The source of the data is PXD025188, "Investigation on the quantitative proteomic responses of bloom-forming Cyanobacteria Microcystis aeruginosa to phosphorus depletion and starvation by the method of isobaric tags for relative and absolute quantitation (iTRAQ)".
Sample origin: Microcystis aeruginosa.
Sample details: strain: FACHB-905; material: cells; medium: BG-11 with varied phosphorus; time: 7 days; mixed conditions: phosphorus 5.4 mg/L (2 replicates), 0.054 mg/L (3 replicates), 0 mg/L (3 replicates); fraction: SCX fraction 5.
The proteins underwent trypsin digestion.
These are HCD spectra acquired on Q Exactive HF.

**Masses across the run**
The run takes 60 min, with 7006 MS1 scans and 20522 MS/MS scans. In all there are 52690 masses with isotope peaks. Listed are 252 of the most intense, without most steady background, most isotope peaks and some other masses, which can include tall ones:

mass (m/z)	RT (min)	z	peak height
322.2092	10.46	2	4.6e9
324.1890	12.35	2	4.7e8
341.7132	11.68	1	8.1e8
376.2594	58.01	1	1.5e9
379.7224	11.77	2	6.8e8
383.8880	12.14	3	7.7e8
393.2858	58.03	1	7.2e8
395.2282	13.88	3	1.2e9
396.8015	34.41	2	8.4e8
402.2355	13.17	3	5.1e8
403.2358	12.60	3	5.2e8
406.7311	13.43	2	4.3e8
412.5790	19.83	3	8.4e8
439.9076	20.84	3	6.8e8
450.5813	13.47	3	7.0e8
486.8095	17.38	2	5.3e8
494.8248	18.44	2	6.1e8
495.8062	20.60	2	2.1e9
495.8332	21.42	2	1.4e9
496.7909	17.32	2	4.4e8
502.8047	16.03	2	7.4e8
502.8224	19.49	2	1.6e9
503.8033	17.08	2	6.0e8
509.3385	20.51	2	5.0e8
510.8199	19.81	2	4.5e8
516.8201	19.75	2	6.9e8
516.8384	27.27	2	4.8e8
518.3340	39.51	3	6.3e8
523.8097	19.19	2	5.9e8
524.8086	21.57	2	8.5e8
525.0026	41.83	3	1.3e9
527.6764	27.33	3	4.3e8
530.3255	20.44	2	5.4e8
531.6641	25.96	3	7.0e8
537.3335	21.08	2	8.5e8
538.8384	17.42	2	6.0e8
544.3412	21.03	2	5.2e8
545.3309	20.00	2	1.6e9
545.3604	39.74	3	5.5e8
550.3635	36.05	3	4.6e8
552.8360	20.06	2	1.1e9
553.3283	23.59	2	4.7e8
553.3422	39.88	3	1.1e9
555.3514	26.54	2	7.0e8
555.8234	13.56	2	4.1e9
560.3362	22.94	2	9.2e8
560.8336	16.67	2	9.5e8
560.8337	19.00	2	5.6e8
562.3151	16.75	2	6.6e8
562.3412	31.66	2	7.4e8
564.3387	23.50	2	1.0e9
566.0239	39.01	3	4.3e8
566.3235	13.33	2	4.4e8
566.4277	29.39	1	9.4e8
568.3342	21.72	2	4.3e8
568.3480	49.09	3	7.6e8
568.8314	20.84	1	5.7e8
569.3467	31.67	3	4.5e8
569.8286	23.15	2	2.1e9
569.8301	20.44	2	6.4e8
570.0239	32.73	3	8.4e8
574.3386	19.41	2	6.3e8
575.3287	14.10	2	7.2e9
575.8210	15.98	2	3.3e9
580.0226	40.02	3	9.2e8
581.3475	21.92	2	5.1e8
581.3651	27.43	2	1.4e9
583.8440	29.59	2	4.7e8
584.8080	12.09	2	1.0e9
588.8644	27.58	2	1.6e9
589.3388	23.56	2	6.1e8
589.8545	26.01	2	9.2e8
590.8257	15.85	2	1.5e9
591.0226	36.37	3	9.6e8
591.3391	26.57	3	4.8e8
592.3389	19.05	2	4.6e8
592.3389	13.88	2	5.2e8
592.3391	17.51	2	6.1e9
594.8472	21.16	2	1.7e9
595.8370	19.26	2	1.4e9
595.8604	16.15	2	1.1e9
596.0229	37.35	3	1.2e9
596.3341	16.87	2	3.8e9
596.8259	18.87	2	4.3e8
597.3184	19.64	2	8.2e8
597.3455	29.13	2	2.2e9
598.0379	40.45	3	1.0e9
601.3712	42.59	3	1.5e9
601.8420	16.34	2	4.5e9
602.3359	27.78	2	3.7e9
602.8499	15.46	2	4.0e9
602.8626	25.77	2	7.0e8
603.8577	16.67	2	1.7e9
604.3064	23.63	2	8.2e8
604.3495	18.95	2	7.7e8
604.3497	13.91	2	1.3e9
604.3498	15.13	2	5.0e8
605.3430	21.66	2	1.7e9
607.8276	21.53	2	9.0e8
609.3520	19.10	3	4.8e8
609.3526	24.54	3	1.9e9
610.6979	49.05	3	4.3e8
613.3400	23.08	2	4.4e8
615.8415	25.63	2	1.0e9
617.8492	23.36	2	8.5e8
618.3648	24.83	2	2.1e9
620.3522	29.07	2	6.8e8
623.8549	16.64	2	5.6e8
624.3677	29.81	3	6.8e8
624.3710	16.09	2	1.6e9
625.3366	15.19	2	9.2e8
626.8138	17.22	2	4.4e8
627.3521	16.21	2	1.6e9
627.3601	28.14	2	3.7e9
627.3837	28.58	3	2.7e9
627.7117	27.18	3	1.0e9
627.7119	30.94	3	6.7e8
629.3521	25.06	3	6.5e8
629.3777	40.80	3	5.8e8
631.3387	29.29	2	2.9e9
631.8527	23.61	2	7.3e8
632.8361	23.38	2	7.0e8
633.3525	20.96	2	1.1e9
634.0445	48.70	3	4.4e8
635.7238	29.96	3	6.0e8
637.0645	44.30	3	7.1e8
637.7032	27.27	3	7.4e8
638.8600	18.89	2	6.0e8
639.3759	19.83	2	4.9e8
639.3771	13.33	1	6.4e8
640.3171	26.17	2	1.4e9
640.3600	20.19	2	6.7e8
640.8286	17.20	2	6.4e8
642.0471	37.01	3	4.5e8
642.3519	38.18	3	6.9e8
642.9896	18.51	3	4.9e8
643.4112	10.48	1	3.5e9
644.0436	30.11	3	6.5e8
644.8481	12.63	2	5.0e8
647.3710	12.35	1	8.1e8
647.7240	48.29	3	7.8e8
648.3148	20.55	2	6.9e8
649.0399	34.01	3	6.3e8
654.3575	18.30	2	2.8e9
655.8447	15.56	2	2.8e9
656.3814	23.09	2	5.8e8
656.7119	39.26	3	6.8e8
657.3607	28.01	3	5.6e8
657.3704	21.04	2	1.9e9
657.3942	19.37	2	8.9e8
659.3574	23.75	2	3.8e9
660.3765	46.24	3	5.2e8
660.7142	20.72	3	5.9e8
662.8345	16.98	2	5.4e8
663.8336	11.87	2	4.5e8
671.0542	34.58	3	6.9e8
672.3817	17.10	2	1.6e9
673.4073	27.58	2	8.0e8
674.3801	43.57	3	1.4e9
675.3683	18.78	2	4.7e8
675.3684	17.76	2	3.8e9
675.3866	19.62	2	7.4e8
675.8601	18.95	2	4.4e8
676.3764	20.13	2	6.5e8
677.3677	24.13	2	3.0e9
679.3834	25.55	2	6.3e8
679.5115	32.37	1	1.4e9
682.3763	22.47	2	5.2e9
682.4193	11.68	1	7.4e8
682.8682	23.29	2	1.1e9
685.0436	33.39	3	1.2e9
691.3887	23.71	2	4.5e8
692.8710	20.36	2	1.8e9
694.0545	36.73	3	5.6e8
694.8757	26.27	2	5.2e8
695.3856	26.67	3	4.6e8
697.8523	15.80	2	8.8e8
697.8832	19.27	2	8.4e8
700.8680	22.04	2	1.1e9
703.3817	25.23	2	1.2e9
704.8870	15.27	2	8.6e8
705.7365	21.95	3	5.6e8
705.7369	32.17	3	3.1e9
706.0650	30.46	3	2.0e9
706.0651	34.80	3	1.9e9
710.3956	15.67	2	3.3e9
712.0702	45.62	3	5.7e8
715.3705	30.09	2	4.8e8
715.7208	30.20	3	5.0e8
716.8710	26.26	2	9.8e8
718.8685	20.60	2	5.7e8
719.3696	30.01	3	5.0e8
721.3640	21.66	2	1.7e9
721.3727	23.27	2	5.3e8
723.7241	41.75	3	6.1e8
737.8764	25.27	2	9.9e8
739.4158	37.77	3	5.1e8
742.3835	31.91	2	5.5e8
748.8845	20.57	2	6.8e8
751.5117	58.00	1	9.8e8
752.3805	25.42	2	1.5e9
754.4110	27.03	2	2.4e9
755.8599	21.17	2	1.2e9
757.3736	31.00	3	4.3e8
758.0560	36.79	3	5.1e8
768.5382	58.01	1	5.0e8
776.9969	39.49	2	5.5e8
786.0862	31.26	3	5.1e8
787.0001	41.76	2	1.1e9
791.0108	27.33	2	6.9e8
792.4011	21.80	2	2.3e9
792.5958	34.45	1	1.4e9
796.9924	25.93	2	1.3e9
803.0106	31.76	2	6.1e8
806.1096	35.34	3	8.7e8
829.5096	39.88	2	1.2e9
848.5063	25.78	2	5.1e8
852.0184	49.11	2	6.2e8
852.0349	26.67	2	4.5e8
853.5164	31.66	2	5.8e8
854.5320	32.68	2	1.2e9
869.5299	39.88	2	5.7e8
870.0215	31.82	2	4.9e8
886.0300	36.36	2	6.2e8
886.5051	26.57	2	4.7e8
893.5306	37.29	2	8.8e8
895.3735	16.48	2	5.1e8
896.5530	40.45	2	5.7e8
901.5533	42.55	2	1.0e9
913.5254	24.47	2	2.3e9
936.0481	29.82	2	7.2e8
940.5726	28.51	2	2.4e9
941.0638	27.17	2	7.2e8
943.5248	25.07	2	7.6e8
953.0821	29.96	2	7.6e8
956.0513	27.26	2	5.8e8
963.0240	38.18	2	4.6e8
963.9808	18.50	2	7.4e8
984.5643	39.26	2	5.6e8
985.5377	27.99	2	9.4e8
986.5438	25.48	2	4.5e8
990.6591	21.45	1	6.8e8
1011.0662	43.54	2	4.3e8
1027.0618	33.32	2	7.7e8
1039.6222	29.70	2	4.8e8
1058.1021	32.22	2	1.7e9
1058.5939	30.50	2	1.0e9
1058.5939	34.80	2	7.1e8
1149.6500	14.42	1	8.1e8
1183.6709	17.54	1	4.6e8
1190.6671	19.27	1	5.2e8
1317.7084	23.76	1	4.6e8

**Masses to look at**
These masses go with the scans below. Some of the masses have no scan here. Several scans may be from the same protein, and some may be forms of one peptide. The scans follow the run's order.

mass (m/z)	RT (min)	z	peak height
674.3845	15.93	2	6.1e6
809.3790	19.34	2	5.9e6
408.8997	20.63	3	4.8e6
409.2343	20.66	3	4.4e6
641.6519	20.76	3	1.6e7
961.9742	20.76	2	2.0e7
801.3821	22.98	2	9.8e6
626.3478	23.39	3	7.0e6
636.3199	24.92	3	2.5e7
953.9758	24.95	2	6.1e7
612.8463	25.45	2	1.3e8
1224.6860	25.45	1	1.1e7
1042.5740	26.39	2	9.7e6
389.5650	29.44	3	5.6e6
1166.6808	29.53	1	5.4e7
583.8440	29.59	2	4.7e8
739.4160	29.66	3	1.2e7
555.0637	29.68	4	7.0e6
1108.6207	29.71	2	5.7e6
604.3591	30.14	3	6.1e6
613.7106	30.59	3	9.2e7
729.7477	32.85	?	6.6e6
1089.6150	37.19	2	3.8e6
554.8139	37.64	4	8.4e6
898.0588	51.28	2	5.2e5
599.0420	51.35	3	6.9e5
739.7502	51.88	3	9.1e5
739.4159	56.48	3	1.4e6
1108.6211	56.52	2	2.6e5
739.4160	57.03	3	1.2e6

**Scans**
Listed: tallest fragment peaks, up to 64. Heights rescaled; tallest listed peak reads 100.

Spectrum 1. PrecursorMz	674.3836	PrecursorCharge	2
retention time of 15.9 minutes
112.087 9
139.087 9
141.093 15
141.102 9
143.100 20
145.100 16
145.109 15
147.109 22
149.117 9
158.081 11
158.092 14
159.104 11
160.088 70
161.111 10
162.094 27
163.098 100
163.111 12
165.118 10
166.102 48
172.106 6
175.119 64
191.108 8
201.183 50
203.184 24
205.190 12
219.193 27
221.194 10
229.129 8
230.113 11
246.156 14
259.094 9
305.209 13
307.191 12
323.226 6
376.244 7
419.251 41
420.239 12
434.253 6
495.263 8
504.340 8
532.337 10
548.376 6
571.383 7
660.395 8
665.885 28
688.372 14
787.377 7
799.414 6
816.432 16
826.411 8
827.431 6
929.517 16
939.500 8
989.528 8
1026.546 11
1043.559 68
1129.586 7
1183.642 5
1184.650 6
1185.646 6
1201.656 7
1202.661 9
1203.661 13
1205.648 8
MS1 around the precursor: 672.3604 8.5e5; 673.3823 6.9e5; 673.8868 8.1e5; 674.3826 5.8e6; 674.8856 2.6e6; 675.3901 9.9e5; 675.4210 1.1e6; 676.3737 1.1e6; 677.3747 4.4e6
Peaks accounted for:
mz,ion
175.119,y1 +R
246.156,y2 +A
688.372,y7
816.432,y8 +Q
929.517,y9 +I
419.251,b1 +[+304.2054]-N
532.337,b2 +I
660.395,b3 +Q
989.528,b7
158.092,y1-17
229.129,y2-17
799.414,y8-17
504.340,a2
112.087,imm R-17
Assignment: [+304.2054]-NIQSGNAIAR (prob. 99%)

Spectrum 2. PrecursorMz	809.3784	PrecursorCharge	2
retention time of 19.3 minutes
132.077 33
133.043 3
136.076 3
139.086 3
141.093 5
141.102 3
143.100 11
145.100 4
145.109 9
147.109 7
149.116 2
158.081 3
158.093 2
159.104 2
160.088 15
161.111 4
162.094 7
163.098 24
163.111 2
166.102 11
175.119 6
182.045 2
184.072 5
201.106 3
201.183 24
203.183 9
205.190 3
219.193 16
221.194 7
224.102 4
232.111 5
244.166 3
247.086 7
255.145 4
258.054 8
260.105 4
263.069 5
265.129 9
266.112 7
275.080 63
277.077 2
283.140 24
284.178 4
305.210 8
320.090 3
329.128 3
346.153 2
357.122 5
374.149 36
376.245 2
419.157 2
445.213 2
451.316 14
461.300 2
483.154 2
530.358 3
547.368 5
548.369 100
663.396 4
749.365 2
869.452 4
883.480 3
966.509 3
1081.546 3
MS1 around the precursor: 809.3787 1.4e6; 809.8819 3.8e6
Peaks accounted for:
mz,ion
451.316,y1 +K[+304.2054]
548.369,y2 +P
663.396,y3 +D
883.480,y5 +GY
275.080,b2 +NC[+57.0215]
374.149,b3 +V
530.358,y2-18
1081.546,y7-64
258.054,b2-17
357.122,b3-17
247.086,a2
346.153,a3
232.111,int. C[+57.0215]V-28
260.105,int. C[+57.0215]V
263.069,int. DM[+15.9949]
320.090,int. DM[+15.9949]G
419.157,int. VDM[+15.9949]G
483.154,int. DM[+15.9949]GY
133.043,imm C(cam)
136.076,imm Y
305.210,cleaved tag
Assignment: NC[+57.0215]VVDM[+15.9949]GYDPK[+304.2054] (prob. 99%)

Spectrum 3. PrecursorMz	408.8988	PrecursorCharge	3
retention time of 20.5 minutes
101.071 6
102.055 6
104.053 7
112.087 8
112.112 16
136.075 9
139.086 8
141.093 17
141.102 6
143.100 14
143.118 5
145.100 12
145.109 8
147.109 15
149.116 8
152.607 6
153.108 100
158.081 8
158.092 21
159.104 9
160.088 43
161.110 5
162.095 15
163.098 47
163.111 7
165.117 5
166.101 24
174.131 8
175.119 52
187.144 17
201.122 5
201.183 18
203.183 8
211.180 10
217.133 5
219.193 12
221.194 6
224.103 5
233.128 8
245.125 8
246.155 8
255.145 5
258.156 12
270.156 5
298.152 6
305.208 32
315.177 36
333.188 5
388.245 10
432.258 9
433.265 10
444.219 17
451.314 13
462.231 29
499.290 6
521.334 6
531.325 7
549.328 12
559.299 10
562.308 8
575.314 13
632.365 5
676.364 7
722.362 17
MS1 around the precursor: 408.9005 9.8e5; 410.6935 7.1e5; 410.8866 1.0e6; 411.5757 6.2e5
Peaks accounted for:
mz,ion
175.119,y1 +R
246.155,y2 +A
333.188,y3 +S
462.231,y4 +E
575.314,y5 +I
676.364,y6 +T
549.328,b2 +[+304.2054]-PF
158.092,y1-17
315.177,y3-18
444.219,y4-18
531.325,b2-18
632.365,b3-18
521.334,a2
102.055,imm E
112.087,imm R-17
Assignment: [+304.2054]-PFTIESAR (prob. 99%)

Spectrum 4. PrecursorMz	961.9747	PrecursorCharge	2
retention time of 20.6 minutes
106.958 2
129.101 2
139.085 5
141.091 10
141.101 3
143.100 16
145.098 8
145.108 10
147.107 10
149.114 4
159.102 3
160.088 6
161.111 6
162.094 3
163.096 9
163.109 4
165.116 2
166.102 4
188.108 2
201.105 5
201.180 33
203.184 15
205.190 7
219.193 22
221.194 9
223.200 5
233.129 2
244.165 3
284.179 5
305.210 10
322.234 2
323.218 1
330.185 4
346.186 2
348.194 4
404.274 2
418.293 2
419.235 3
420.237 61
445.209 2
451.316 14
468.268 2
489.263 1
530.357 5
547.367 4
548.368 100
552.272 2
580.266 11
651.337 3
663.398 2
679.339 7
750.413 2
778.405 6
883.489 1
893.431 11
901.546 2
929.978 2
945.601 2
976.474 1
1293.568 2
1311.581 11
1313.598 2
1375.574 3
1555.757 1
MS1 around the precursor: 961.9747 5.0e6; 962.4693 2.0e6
Against scan 2, the neutral mass is about 305.19 Da heavier. Shared peaks include scan 2's y1, y2, y3 and y5. Shifted by that mass: that scan's b2 to 580.266, b3 to 679.339.
Peaks accounted for:
mz,ion
451.316,y1 +K[+304.2054]
548.368,y2 +P
663.398,y3 +D
883.489,y5 +GY
420.237,b1 +[+304.2054]-N[+0.9840]
580.266,b2 +C[+57.0215]
679.339,b3 +V
778.405,b4 +V
893.431,b5 +D
1375.574,b9
530.357,y2-18
1311.581,b9-64
552.272,a2
651.337,a3
750.413,a4
929.978,precursor-64(2+)
305.210,cleaved tag
Assignment: [+304.2054]-N[+0.9840]C[+57.0215]VVDM[+15.9949]GYDPK[+304.2054] (prob. 99%)

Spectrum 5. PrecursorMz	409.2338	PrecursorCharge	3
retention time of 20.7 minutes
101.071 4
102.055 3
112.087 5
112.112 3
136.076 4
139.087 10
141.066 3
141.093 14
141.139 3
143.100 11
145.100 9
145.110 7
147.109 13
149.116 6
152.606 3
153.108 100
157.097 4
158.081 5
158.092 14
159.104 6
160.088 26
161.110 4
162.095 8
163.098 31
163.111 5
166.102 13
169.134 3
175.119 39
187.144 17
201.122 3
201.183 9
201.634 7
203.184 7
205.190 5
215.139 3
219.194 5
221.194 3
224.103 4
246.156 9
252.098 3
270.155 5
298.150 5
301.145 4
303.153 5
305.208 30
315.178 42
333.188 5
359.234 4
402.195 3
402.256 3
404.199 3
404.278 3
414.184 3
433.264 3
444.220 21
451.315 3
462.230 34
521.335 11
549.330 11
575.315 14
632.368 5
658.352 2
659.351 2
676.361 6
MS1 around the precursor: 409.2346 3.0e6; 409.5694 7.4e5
Peaks accounted for:
mz,ion
175.119,y1 +R
246.156,y2 +A
333.188,y3 +S
462.230,y4 +E
575.315,y5 +I
676.361,y6 +T
549.330,b2 +[+304.2054]-PF
158.092,y1-17
315.178,y3-18
444.220,y4-18
658.352,y6-18
632.368,b3-18
521.335,a2
102.055,imm E
112.087,imm R-17
659.351,y6-18 isotope
Assignment: [+304.2054]-PFTIESAR via the M+1 peak (prob. 99%)

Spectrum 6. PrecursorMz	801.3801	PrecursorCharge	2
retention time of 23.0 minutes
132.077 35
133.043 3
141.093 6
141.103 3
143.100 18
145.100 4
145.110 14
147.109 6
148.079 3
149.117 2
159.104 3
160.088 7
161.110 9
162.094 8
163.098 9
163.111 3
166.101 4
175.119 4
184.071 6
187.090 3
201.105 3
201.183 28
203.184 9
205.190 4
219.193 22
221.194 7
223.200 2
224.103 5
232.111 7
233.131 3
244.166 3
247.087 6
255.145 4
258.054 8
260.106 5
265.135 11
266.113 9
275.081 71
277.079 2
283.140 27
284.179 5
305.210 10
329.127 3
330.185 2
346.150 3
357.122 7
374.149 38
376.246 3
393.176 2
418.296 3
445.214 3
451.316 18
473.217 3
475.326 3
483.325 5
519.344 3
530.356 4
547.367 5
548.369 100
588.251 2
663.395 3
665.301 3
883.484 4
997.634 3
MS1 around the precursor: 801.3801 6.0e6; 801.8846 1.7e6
Against scan 2, the neutral mass is about 16.00 Da lighter. The peaks in common include scan 2's b2, b3, y1, y2, y3 and y5.
Peaks accounted for:
mz,ion
451.316,y1 +K[+304.2054]
548.369,y2 +P
663.395,y3 +D
883.484,y5 +GY
275.081,b2 +NC[+57.0215]
374.149,b3 +V
473.217,b4 +V
588.251,b5 +D
530.356,y2-18
258.054,b2-17
357.122,b3-17
247.087,a2
346.150,a3
232.111,int. C[+57.0215]V-28
260.106,int. C[+57.0215]V
445.214,int. VVDM
133.043,imm C(cam)
305.210,cleaved tag
Assignment: NC[+57.0215]VVDMGYDPK[+304.2054] (prob. 99%)

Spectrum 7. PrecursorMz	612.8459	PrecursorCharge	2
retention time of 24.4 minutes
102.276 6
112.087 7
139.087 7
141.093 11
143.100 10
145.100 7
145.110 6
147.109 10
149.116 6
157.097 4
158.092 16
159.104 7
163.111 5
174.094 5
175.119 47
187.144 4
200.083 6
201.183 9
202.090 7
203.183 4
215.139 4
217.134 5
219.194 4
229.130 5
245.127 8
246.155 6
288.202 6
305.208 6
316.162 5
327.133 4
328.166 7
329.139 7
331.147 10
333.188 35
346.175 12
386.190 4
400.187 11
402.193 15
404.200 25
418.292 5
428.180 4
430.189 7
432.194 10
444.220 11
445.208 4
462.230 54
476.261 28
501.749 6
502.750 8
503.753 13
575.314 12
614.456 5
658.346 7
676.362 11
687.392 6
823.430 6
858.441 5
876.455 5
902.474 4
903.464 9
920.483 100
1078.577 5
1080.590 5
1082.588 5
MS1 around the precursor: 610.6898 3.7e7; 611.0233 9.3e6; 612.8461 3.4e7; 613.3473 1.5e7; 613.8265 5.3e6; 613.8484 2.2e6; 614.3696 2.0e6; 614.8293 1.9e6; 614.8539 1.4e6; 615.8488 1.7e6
Same neutral mass as scan 3, in a different charge state, but 4 min later. Recurring here: scan 3's y1, y2, y3, y4, y5 and y6.
Peaks accounted for:
mz,ion
175.119,y1 +R
246.155,y2 +A
333.188,y3 +S
462.230,y4 +E
575.314,y5 +I
676.362,y6 +T
823.430,y7 +F
158.092,y1-17
229.130,y2-17
316.162,y3-17
444.220,y4-18
445.208,y4-17
658.346,y6-18
112.087,imm R-17
Assignment: [+304.2054]-PFTIESAR (prob. 99%)

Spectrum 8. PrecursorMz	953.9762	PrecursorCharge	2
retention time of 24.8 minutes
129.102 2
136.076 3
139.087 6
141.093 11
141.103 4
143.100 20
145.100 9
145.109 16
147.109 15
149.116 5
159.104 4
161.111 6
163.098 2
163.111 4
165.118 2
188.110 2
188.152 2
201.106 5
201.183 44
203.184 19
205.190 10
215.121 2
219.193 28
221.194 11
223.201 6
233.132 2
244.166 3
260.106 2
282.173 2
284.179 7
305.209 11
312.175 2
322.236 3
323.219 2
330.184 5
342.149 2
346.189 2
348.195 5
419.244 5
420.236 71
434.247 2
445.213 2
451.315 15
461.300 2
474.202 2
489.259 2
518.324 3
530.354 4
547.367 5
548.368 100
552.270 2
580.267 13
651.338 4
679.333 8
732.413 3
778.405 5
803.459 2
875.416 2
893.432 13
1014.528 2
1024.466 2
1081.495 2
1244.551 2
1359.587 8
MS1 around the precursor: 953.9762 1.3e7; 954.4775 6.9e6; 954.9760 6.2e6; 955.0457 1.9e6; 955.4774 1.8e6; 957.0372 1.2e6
Compared with scan 4, the neutral mass is about 16.00 Da lighter. Shared peaks include that scan's b1, b2, b3, b4, b5, y1 and y2. Moved by the same mass: scan 4's b9 to 1359.587.
Peaks accounted for:
mz,ion
451.315,y1 +K[+304.2054]
548.368,y2 +P
1014.528,y6
420.236,b1 +[+304.2054]-N[+0.9840]
580.267,b2 +C[+57.0215]
679.333,b3 +V
778.405,b4 +V
893.432,b5 +D
1024.466,b6 +M
1081.495,b7 +G
1244.551,b8 +Y
1359.587,b9 +D
530.354,y2-18
875.416,b5-18
552.270,a2
651.338,a3
260.106,int. C[+57.0215]V
445.213,int. VVDM
474.202,int. C[+57.0215]VVD
136.076,imm Y
305.209,cleaved tag
Assignment: [+304.2054]-N[+0.9840]C[+57.0215]VVDMGYDPK[+304.2054] (prob. 99%)

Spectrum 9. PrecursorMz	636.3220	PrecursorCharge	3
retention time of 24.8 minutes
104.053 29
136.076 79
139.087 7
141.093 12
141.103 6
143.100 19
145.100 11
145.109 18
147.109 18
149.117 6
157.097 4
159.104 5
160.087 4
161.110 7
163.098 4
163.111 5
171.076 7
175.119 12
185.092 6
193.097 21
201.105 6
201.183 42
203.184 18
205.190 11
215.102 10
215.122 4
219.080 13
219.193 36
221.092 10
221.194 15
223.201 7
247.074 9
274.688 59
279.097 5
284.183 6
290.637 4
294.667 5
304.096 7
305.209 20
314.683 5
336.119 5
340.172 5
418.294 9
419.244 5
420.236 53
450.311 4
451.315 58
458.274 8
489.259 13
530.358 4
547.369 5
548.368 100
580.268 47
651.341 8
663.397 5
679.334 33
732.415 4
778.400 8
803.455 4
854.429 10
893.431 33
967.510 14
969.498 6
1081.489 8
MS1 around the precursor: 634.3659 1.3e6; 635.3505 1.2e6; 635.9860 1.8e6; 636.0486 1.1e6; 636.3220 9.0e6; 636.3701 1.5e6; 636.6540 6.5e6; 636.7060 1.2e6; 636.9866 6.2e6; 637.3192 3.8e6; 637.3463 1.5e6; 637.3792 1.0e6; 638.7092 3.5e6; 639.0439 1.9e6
The same neutral mass as scan 8, in a different charge state and at about the same time. The peaks in common include scan 8's b1, b2, b3, b4, b5, b7, y1 and y2.
Peaks accounted for:
mz,ion
451.315,y1 +K[+304.2054]
548.368,y2 +P
274.688,y2(2+)
663.397,y3 +D
420.236,b1 +[+304.2054]-N[+0.9840]
580.268,b2 +C[+57.0215]
679.334,b3 +V
778.400,b4 +V
893.431,b5 +D
1081.489,b7 +MG
530.358,y2-18
651.341,a3
193.097,int. GY-28
215.102,int. VD
219.080,int. DM-28
221.092,int. GY
247.074,int. DM
279.097,int. YD
304.096,int. DMG
336.119,int. GYD
104.053,imm M
136.076,imm Y
305.209,cleaved tag
Assignment: [+304.2054]-N[+0.9840]C[+57.0215]VVDMGYDPK[+304.2054] (prob. 99%)

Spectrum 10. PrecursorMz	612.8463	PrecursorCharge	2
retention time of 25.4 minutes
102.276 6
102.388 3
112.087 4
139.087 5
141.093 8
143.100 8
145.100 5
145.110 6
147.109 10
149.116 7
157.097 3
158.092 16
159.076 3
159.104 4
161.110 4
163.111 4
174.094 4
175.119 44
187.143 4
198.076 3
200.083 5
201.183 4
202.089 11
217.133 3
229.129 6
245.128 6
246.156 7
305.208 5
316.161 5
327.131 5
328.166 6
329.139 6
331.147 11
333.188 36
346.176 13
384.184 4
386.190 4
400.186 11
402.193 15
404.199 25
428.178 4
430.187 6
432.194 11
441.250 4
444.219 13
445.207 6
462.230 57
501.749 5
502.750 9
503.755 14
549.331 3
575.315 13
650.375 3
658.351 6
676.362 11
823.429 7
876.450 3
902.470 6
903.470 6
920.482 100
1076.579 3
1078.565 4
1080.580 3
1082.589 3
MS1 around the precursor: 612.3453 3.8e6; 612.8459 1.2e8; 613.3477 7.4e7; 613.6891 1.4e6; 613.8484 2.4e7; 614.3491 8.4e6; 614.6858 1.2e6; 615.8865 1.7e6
Same precursor as scan 7. Shared peaks include that scan's y1, y2, y3, y4, y5, y6 and y7.
Peaks accounted for:
mz,ion
175.119,y1 +R
246.156,y2 +A
333.188,y3 +S
462.230,y4 +E
575.315,y5 +I
676.362,y6 +T
823.429,y7 +F
549.331,b2 +[+304.2054]-PF
650.375,b3 +T
158.092,y1-17
229.129,y2-17
316.161,y3-17
444.219,y4-18
445.207,y4-17
658.351,y6-18
112.087,imm R-17
Assignment: [+304.2054]-PFTIESAR (prob. 99%)

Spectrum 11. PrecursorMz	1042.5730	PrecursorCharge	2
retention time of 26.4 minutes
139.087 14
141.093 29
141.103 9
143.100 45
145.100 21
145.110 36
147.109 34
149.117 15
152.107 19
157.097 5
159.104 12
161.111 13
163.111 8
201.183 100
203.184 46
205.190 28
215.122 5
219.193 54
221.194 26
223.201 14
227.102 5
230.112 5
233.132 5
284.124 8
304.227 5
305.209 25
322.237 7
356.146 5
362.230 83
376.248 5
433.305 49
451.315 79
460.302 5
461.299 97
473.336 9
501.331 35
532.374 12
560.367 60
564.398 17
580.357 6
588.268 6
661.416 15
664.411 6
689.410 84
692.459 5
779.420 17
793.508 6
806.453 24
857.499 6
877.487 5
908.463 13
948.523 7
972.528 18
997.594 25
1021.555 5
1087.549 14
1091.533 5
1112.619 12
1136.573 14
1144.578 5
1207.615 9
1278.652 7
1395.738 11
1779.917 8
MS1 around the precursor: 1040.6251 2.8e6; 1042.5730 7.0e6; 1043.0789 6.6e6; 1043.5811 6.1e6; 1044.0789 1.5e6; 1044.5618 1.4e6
Peaks accounted for:
mz,ion
451.315,y1 +K[+304.2054]
564.398,y2 +I
692.459,y3 +Q
793.508,y4 +T
997.594,y6 +GF
1112.619,y7 +D
1395.738,y10 +PAD
362.230,b1 +[+304.2054]-G
461.299,b2 +V
560.367,b3 +V
689.410,b4 +E
857.499,b6 +PA
972.528,b7 +D
1087.549,b8 +D
1144.578,b9 +G
433.305,a2
532.374,a3
661.416,a4
227.102,int. EP
230.112,int. TQ
284.124,int. PAD
305.209,cleaved tag
Assignment: [+304.2054]-GVVEPADDGFTQIK[+304.2054] (prob. 99%)

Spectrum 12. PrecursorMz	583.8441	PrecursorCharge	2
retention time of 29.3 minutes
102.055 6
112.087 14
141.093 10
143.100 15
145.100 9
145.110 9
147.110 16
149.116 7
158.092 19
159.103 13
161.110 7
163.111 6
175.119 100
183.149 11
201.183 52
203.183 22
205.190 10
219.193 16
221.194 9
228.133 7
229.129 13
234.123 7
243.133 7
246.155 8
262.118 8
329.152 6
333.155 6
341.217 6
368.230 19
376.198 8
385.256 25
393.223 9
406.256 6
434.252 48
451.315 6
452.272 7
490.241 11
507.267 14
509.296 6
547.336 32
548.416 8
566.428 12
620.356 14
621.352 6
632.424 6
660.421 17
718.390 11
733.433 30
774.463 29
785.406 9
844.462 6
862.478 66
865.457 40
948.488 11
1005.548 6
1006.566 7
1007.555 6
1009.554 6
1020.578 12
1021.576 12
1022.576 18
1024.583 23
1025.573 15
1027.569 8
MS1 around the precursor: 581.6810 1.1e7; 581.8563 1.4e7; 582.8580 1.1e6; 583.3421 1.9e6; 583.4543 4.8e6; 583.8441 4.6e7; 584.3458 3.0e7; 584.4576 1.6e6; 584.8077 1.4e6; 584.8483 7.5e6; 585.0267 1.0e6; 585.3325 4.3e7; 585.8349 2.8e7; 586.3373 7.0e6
Peaks accounted for:
mz,ion
175.119,y1 +R
246.155,y2 +A
393.223,y3 +F
507.267,y4 +N
620.356,y5 +L
733.433,y6 +L
434.252,b1 +[+304.2054]-E
547.336,b2 +L
660.421,b3 +L
774.463,b4 +N
158.092,y1-17
229.129,y2-17
376.198,y3-17
490.241,y4-17
406.256,a1
632.424,a3
333.155,int. NFA
341.217,int. LLN
102.055,imm E
112.087,imm R-17
Assignment: [+304.2054]-ELLNFAR (prob. 99%)

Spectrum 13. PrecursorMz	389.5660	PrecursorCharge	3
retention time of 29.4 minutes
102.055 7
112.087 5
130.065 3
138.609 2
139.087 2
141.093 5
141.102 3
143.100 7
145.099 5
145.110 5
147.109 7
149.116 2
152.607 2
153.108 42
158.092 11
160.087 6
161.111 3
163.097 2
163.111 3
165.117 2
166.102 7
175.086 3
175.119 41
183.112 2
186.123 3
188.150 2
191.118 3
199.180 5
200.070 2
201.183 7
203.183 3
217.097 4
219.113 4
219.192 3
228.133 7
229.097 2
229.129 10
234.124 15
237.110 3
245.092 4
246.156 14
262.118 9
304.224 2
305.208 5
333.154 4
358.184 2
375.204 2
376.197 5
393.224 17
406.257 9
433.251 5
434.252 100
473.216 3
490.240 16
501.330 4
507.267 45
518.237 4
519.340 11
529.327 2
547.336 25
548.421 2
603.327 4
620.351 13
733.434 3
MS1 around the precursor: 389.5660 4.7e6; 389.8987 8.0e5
Same neutral mass as scan 12, at another charge and at about the same time. The peaks in common include scan 12's b1, b2, y1, y2, y3, y4, y5 and y6.
Peaks accounted for:
mz,ion
175.119,y1 +R
246.156,y2 +A
393.224,y3 +F
507.267,y4 +N
620.351,y5 +L
733.434,y6 +L
434.252,b1 +[+304.2054]-E
547.336,b2 +L
158.092,y1-17
229.129,y2-17
376.197,y3-17
490.240,y4-17
603.327,y5-17
529.327,b2-18
406.257,a1
519.340,a2
191.118,int. FA-28
219.113,int. FA
228.133,int. LN
234.124,int. NF-28
262.118,int. NF
333.154,int. NFA
375.204,int. LNF
102.055,imm E
112.087,imm R-17
Assignment: [+304.2054]-ELLNFAR (prob. 99%)

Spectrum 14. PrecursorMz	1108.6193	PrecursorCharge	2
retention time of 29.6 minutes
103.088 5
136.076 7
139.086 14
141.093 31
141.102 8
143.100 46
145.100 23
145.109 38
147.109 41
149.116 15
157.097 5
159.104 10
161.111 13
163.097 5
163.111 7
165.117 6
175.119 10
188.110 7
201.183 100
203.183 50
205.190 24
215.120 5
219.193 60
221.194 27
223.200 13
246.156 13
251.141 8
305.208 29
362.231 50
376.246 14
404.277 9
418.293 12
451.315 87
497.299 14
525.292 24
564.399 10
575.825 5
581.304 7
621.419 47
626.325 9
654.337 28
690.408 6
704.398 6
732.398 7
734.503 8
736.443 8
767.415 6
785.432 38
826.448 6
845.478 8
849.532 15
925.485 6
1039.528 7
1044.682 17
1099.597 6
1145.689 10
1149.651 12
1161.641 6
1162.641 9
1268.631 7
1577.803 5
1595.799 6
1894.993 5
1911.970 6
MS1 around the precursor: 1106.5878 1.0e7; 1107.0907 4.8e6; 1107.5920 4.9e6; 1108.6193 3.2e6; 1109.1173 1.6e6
Peaks accounted for:
mz,ion
451.315,y1 +K[+304.2054]
564.399,y2 +I
621.419,y3 +G
736.443,y4 +D
849.532,y5 +L
362.231,b1 +[+304.2054]-G
525.292,b2 +Y
654.337,b3 +Q[+0.9840]
767.415,b4 +L
925.485,b6 +SA
1039.528,b7 +N
1268.631,b10 +ASA
1595.799,b13 +VLD
1577.803,b13-18
497.299,a2
136.076,imm Y
305.208,cleaved tag
Assignment: [+304.2054]-GYQ[+0.9840]LSANASAVLDGIK[+304.2054] (prob. 99%)

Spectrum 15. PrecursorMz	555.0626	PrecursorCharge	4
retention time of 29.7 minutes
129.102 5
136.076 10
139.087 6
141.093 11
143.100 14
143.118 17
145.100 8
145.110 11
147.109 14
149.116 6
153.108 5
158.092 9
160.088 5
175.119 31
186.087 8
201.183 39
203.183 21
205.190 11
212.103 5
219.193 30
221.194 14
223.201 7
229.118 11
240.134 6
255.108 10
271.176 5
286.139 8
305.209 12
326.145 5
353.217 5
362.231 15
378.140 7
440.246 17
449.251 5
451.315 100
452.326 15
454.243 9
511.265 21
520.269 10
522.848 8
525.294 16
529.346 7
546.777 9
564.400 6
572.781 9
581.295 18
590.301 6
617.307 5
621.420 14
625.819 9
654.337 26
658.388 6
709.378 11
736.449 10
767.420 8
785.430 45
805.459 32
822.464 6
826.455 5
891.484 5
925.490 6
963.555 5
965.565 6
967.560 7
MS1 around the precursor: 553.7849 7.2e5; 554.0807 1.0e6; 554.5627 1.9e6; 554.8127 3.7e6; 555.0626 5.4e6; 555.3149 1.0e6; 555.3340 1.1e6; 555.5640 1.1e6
Peaks accounted for:
mz,ion
451.315,y1 +K[+304.2054]
564.400,y2 +I
621.420,y3 +G
736.449,y4 +D
362.231,b1 +[+304.2054]-G
525.294,b2 +Y
654.337,b3 +Q[+0.9840]
767.420,b4 +L
925.490,b6 +SA
286.139,int. LDG
136.076,imm Y
305.209,cleaved tag
Assignment: [+304.2054]-GYQ[+0.9840]LSANASAVLDGIK[+304.2054] via the M+1 peak (prob. 90%)

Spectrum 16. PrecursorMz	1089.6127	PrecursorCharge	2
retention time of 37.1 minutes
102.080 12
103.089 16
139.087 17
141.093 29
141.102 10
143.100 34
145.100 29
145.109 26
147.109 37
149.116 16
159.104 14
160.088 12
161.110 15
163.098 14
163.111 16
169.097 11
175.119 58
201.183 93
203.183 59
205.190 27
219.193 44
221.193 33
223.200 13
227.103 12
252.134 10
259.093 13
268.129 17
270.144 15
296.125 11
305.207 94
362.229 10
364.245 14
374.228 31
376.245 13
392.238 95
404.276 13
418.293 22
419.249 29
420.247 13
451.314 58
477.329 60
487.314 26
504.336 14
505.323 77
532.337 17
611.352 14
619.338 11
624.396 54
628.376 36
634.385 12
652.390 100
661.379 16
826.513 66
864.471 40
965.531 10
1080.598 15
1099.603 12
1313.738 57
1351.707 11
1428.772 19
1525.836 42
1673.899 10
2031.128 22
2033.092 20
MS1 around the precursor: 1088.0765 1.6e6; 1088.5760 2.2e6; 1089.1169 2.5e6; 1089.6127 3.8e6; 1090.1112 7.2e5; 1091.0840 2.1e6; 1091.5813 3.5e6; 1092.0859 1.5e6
Peaks accounted for:
mz,ion
175.119,y1 +R
628.376,y6
826.513,y8 +VV
1099.603,y11 +SAD
1313.738,y13 +TL
1428.772,y14 +N[+0.9840]
1525.836,y15 +P
392.238,b1 +[+304.2054]-S
505.323,b2 +I
652.390,b3 +F
864.471,b5 +PN[+0.9840]
965.531,b6 +T
1351.707,b10
611.352,y6-17
487.314,b2-18
634.385,b3-18
364.245,a1
477.329,a2
624.396,a3
1080.598,precursor-17(2+)
141.102,int. PA-28
169.097,int. PA
252.134,int. PAT-18
270.144,int. PAT
Assignment: [+304.2054]-SIFPN[+0.9840]TLSADVVPATIAR via the M+1 peak (prob. 85%)

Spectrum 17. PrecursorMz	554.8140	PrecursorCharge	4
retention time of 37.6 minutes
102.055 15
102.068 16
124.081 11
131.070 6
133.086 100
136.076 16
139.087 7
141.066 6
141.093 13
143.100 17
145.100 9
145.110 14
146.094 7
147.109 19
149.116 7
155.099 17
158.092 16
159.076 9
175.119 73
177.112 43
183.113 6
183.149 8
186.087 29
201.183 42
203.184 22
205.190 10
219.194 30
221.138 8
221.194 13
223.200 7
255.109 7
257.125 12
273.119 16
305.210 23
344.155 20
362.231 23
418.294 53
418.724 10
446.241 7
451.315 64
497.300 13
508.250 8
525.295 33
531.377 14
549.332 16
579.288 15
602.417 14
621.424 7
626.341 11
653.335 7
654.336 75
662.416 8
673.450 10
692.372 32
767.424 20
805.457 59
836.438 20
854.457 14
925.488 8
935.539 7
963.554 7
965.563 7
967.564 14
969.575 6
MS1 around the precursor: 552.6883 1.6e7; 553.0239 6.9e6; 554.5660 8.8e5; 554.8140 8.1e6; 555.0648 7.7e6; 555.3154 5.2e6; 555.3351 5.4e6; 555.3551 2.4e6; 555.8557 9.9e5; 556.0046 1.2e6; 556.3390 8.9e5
The same neutral mass as scan 14, in a different charge state, but 8 min later. Recurring here: scan 14's b1, b2, b3, b4, b6, y1 and y3.
Peaks accounted for:
mz,ion
451.315,y1 +K[+304.2054]
621.424,y3 +GI
362.231,b1 +[+304.2054]-G
525.295,b2 +Y
654.336,b3 +Q[+0.9840]
767.424,b4 +L
854.457,b5 +S
925.488,b6 +A
836.438,b5-18
497.300,a2
626.341,a3
255.109,int. SAN-18
257.125,int. ANA
273.119,int. SAN
344.155,int. SANA
136.076,imm Y
305.210,cleaved tag
Assignment: [+304.2054]-GYQ[+0.9840]LSANASAVLDGIK[+304.2054] (prob. 99%)

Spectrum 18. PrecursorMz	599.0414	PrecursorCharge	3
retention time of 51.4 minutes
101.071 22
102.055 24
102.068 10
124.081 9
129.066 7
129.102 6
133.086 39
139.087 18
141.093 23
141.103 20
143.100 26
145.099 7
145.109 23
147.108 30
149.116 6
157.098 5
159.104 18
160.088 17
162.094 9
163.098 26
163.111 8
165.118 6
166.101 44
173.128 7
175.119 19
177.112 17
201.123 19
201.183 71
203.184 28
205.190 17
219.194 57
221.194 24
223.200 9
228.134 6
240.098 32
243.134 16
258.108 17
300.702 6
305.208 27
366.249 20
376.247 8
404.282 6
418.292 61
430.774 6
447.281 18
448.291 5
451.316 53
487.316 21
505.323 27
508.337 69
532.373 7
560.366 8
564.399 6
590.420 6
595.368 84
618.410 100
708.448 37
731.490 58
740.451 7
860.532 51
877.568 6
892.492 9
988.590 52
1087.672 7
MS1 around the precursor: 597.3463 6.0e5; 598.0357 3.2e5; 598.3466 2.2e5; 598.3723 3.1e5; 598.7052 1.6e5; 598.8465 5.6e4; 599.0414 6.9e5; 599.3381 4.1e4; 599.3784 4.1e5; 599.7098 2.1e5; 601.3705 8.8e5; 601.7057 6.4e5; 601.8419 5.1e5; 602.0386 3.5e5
Peaks accounted for:
mz,ion
451.316,y1 +K[+304.2054]
508.337,y2 +G
595.368,y3 +S
708.448,y4 +I
418.292,b1 +[+304.2054]-I
505.323,b2 +S
618.410,b3 +L
731.490,b4 +I
860.532,b5 +E
988.590,b6 +Q
1087.672,b7 +V
487.316,b2-18
590.420,a3
173.128,int. SL-28
201.123,int. SL
228.134,int. QV
240.098,int. EQ-18
243.134,int. IE
258.108,int. EQ
101.071,imm Q
102.055,imm E
305.208,cleaved tag
Assignment: [+304.2054]-ISLIEQVISGK[+304.2054] (prob. 99%)

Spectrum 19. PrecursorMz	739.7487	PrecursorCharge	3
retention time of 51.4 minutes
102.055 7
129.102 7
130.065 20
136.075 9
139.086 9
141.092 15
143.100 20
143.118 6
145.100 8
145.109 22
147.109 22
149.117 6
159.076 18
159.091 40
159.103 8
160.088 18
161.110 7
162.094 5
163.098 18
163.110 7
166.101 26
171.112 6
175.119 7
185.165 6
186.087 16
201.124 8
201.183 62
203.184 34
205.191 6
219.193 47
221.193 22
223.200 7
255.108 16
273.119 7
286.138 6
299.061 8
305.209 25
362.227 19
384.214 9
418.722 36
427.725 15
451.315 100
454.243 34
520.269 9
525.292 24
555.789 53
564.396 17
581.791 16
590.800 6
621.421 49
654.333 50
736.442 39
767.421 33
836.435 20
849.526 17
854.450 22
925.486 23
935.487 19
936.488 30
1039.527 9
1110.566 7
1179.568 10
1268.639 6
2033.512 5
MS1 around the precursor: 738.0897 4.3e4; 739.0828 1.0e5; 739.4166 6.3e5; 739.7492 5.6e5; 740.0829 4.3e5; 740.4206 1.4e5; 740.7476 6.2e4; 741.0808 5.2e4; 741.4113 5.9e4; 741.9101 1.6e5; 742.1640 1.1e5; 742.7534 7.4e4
Peaks accounted for:
mz,ion
451.315,y1 +K[+304.2054]
564.396,y2 +I
621.421,y3 +G
736.442,y4 +D
849.526,y5 +L
362.227,b1 +[+304.2054]-G
525.292,b2 +Y
654.333,b3 +Q[+0.9840]
767.421,b4 +L
854.450,b5 +S
925.486,b6 +A
1039.527,b7 +N
1110.566,b8 +A
1268.639,b10 +SA
836.435,b5-18
255.108,int. SAN-18
273.119,int. SAN
286.138,int. LDG
136.075,imm Y
305.209,cleaved tag
Assignment: [+304.2054]-GYQ[+0.9840]LSANASAVLDGIK[+304.2054] via the M+1 peak (prob. 90%)

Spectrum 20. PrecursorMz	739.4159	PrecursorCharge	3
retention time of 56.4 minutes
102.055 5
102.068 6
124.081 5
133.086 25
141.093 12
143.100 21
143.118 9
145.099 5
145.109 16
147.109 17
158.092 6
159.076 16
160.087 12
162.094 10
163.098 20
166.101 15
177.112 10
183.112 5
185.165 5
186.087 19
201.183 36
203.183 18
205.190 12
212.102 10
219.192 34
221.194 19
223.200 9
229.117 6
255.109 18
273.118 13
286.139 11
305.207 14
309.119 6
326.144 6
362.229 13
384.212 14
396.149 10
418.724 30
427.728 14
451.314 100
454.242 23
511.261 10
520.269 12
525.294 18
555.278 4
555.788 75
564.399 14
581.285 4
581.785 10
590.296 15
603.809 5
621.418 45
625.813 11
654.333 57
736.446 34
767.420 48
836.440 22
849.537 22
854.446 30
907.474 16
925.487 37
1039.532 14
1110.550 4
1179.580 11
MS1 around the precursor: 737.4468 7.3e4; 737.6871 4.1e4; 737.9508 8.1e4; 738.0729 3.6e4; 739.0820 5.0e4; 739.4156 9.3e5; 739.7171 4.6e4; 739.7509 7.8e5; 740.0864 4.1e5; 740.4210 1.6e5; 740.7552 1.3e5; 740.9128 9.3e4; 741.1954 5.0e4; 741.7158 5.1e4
Same neutral mass as scan 17, in a different charge state, but 19 min later. Recurring here: scan 17's b1, b2, b3, b4, b5, b6, y1 and y3.
Peaks accounted for:
mz,ion
451.314,y1 +K[+304.2054]
564.399,y2 +I
621.418,y3 +G
736.446,y4 +D
849.537,y5 +L
362.229,b1 +[+304.2054]-G
525.294,b2 +Y
654.333,b3 +Q[+0.9840]
767.420,b4 +L
854.446,b5 +S
925.487,b6 +A
1039.532,b7 +N
1110.550,b8 +A
836.440,b5-18
907.474,b6-18
1179.580,b9-18
158.092,int. AN-28
159.076,int. SA
186.087,int. AN
229.117,int. LD
255.109,int. SAN-18
273.118,int. SAN
286.139,int. LDG
Assignment: [+304.2054]-GYQ[+0.9840]LSANASAVLDGIK[+304.2054] (prob. 99%)

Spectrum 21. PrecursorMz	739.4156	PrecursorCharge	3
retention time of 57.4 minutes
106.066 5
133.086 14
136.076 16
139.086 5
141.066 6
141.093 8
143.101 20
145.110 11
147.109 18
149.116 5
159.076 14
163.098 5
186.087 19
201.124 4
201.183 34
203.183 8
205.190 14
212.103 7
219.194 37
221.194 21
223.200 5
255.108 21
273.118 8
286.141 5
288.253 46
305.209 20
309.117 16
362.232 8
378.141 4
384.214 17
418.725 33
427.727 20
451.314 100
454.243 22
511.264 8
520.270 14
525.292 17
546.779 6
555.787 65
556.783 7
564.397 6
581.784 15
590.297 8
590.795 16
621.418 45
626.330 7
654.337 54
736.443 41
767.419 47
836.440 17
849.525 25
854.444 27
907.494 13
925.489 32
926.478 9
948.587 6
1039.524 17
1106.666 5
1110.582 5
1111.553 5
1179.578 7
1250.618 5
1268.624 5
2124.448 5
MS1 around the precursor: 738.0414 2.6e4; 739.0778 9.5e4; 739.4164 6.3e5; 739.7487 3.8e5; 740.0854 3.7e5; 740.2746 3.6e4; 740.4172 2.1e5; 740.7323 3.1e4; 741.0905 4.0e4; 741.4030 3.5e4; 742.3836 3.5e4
The same precursor as scan 20. Recurring here: that scan's b5, b6, b7, y1, y2, y3, y4 and y5.
Peaks accounted for:
mz,ion
451.314,y1 +K[+304.2054]
564.397,y2 +I
621.418,y3 +G
736.443,y4 +D
849.525,y5 +L
948.587,y6 +V
1106.666,y8 +SA
362.232,b1 +[+304.2054]-G
525.292,b2 +Y
654.337,b3 +Q[+0.9840]
767.419,b4 +L
854.444,b5 +S
925.489,b6 +A
1039.524,b7 +N
1110.582,b8 +A
1268.624,b10 +SA
836.440,b5-18
1179.578,b9-18
1250.618,b10-18
626.330,a3
141.066,int. SA-18
159.076,int. SA
186.087,int. AN
255.108,int. SAN-18
273.118,int. SAN
136.076,imm Y
305.209,cleaved tag
Assignment: [+304.2054]-GYQ[+0.9840]LSANASAVLDGIK[+304.2054] (prob. 99%)

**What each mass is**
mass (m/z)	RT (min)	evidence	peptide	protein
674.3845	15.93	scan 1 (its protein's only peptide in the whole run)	[+304.2054]-NIQSGNAIAR	recF (rests on one peptide)
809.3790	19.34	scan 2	NC[+57.0215]VVDM[+15.9949]GYDPK[+304.2054]	Water-soluble carotenoid protein (B0JWN3)
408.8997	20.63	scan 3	[+304.2054]-PFTIESAR	Water-soluble carotenoid protein (B0JWN3)
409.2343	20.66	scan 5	[+304.2054]-PFTIESAR via the M+1 peak	Water-soluble carotenoid protein (B0JWN3)
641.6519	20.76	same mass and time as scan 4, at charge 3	[+304.2054]-N[+0.9840]C[+57.0215]VVDM[+15.9949]GYDPK[+304.2054]	Water-soluble carotenoid protein (B0JWN3)
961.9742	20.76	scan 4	[+304.2054]-N[+0.9840]C[+57.0215]VVDM[+15.9949]GYDPK[+304.2054]	Water-soluble carotenoid protein (B0JWN3)
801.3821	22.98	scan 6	NC[+57.0215]VVDMGYDPK[+304.2054]	Water-soluble carotenoid protein (B0JWN3)
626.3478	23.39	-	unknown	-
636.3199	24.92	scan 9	[+304.2054]-N[+0.9840]C[+57.0215]VVDMGYDPK[+304.2054]	Water-soluble carotenoid protein (B0JWN3)
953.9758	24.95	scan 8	[+304.2054]-N[+0.9840]C[+57.0215]VVDMGYDPK[+304.2054]	Water-soluble carotenoid protein (B0JWN3)
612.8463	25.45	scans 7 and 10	[+304.2054]-PFTIESAR	Water-soluble carotenoid protein (B0JWN3)
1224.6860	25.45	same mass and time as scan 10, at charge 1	[+304.2054]-PFTIESAR	Water-soluble carotenoid protein (B0JWN3)
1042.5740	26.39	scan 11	[+304.2054]-GVVEPADDGFTQIK[+304.2054]	Water-soluble carotenoid protein (B0JWN3)
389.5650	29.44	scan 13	[+304.2054]-ELLNFAR	Water-soluble carotenoid protein (B0JWN3)
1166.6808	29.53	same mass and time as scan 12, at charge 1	[+304.2054]-ELLNFAR	Water-soluble carotenoid protein (B0JWN3)
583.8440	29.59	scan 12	[+304.2054]-ELLNFAR	Water-soluble carotenoid protein (B0JWN3)
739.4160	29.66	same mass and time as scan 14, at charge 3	[+304.2054]-GYQ[+0.9840]LSANASAVLDGIK[+304.2054]	Water-soluble carotenoid protein (B0JWN3)
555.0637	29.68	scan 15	[+304.2054]-GYQ[+0.9840]LSANASAVLDGIK[+304.2054] via the M+1 peak	Water-soluble carotenoid protein (B0JWN3)
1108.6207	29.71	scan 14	[+304.2054]-GYQ[+0.9840]LSANASAVLDGIK[+304.2054]	Water-soluble carotenoid protein (B0JWN3)
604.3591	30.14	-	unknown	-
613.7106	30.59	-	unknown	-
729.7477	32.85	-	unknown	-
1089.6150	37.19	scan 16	[+304.2054]-SIFPN[+0.9840]TLSADVVPATIAR via the M+1 peak	Water-soluble carotenoid protein (B0JWN3)
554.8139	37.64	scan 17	[+304.2054]-GYQ[+0.9840]LSANASAVLDGIK[+304.2054]	Water-soluble carotenoid protein (B0JWN3)
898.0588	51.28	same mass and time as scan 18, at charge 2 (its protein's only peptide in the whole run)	[+304.2054]-ISLIEQVISGK[+304.2054]	cytM (rests on one peptide)
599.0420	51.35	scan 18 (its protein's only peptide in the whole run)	[+304.2054]-ISLIEQVISGK[+304.2054]	cytM (rests on one peptide)
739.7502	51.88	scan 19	[+304.2054]-GYQ[+0.9840]LSANASAVLDGIK[+304.2054] via the M+1 peak	Water-soluble carotenoid protein (B0JWN3)
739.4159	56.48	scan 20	[+304.2054]-GYQ[+0.9840]LSANASAVLDGIK[+304.2054]	Water-soluble carotenoid protein (B0JWN3)
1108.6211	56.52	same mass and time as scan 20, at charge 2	[+304.2054]-GYQ[+0.9840]LSANASAVLDGIK[+304.2054]	Water-soluble carotenoid protein (B0JWN3)
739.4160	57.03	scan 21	[+304.2054]-GYQ[+0.9840]LSANASAVLDGIK[+304.2054]	Water-soluble carotenoid protein (B0JWN3)

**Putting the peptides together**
- Scans 2, 3, 4, 5, 6, 7, 8, 9, 10, 11, 12, 13, 14, 15, 16, 17, 19, 20 and 21: 6 peptides of Water-soluble carotenoid protein (MAE_18910, B0JWN3). These scans cover residues 2-27, 128-143, 156-166, 257-270 and 313-319 of its 320 residues.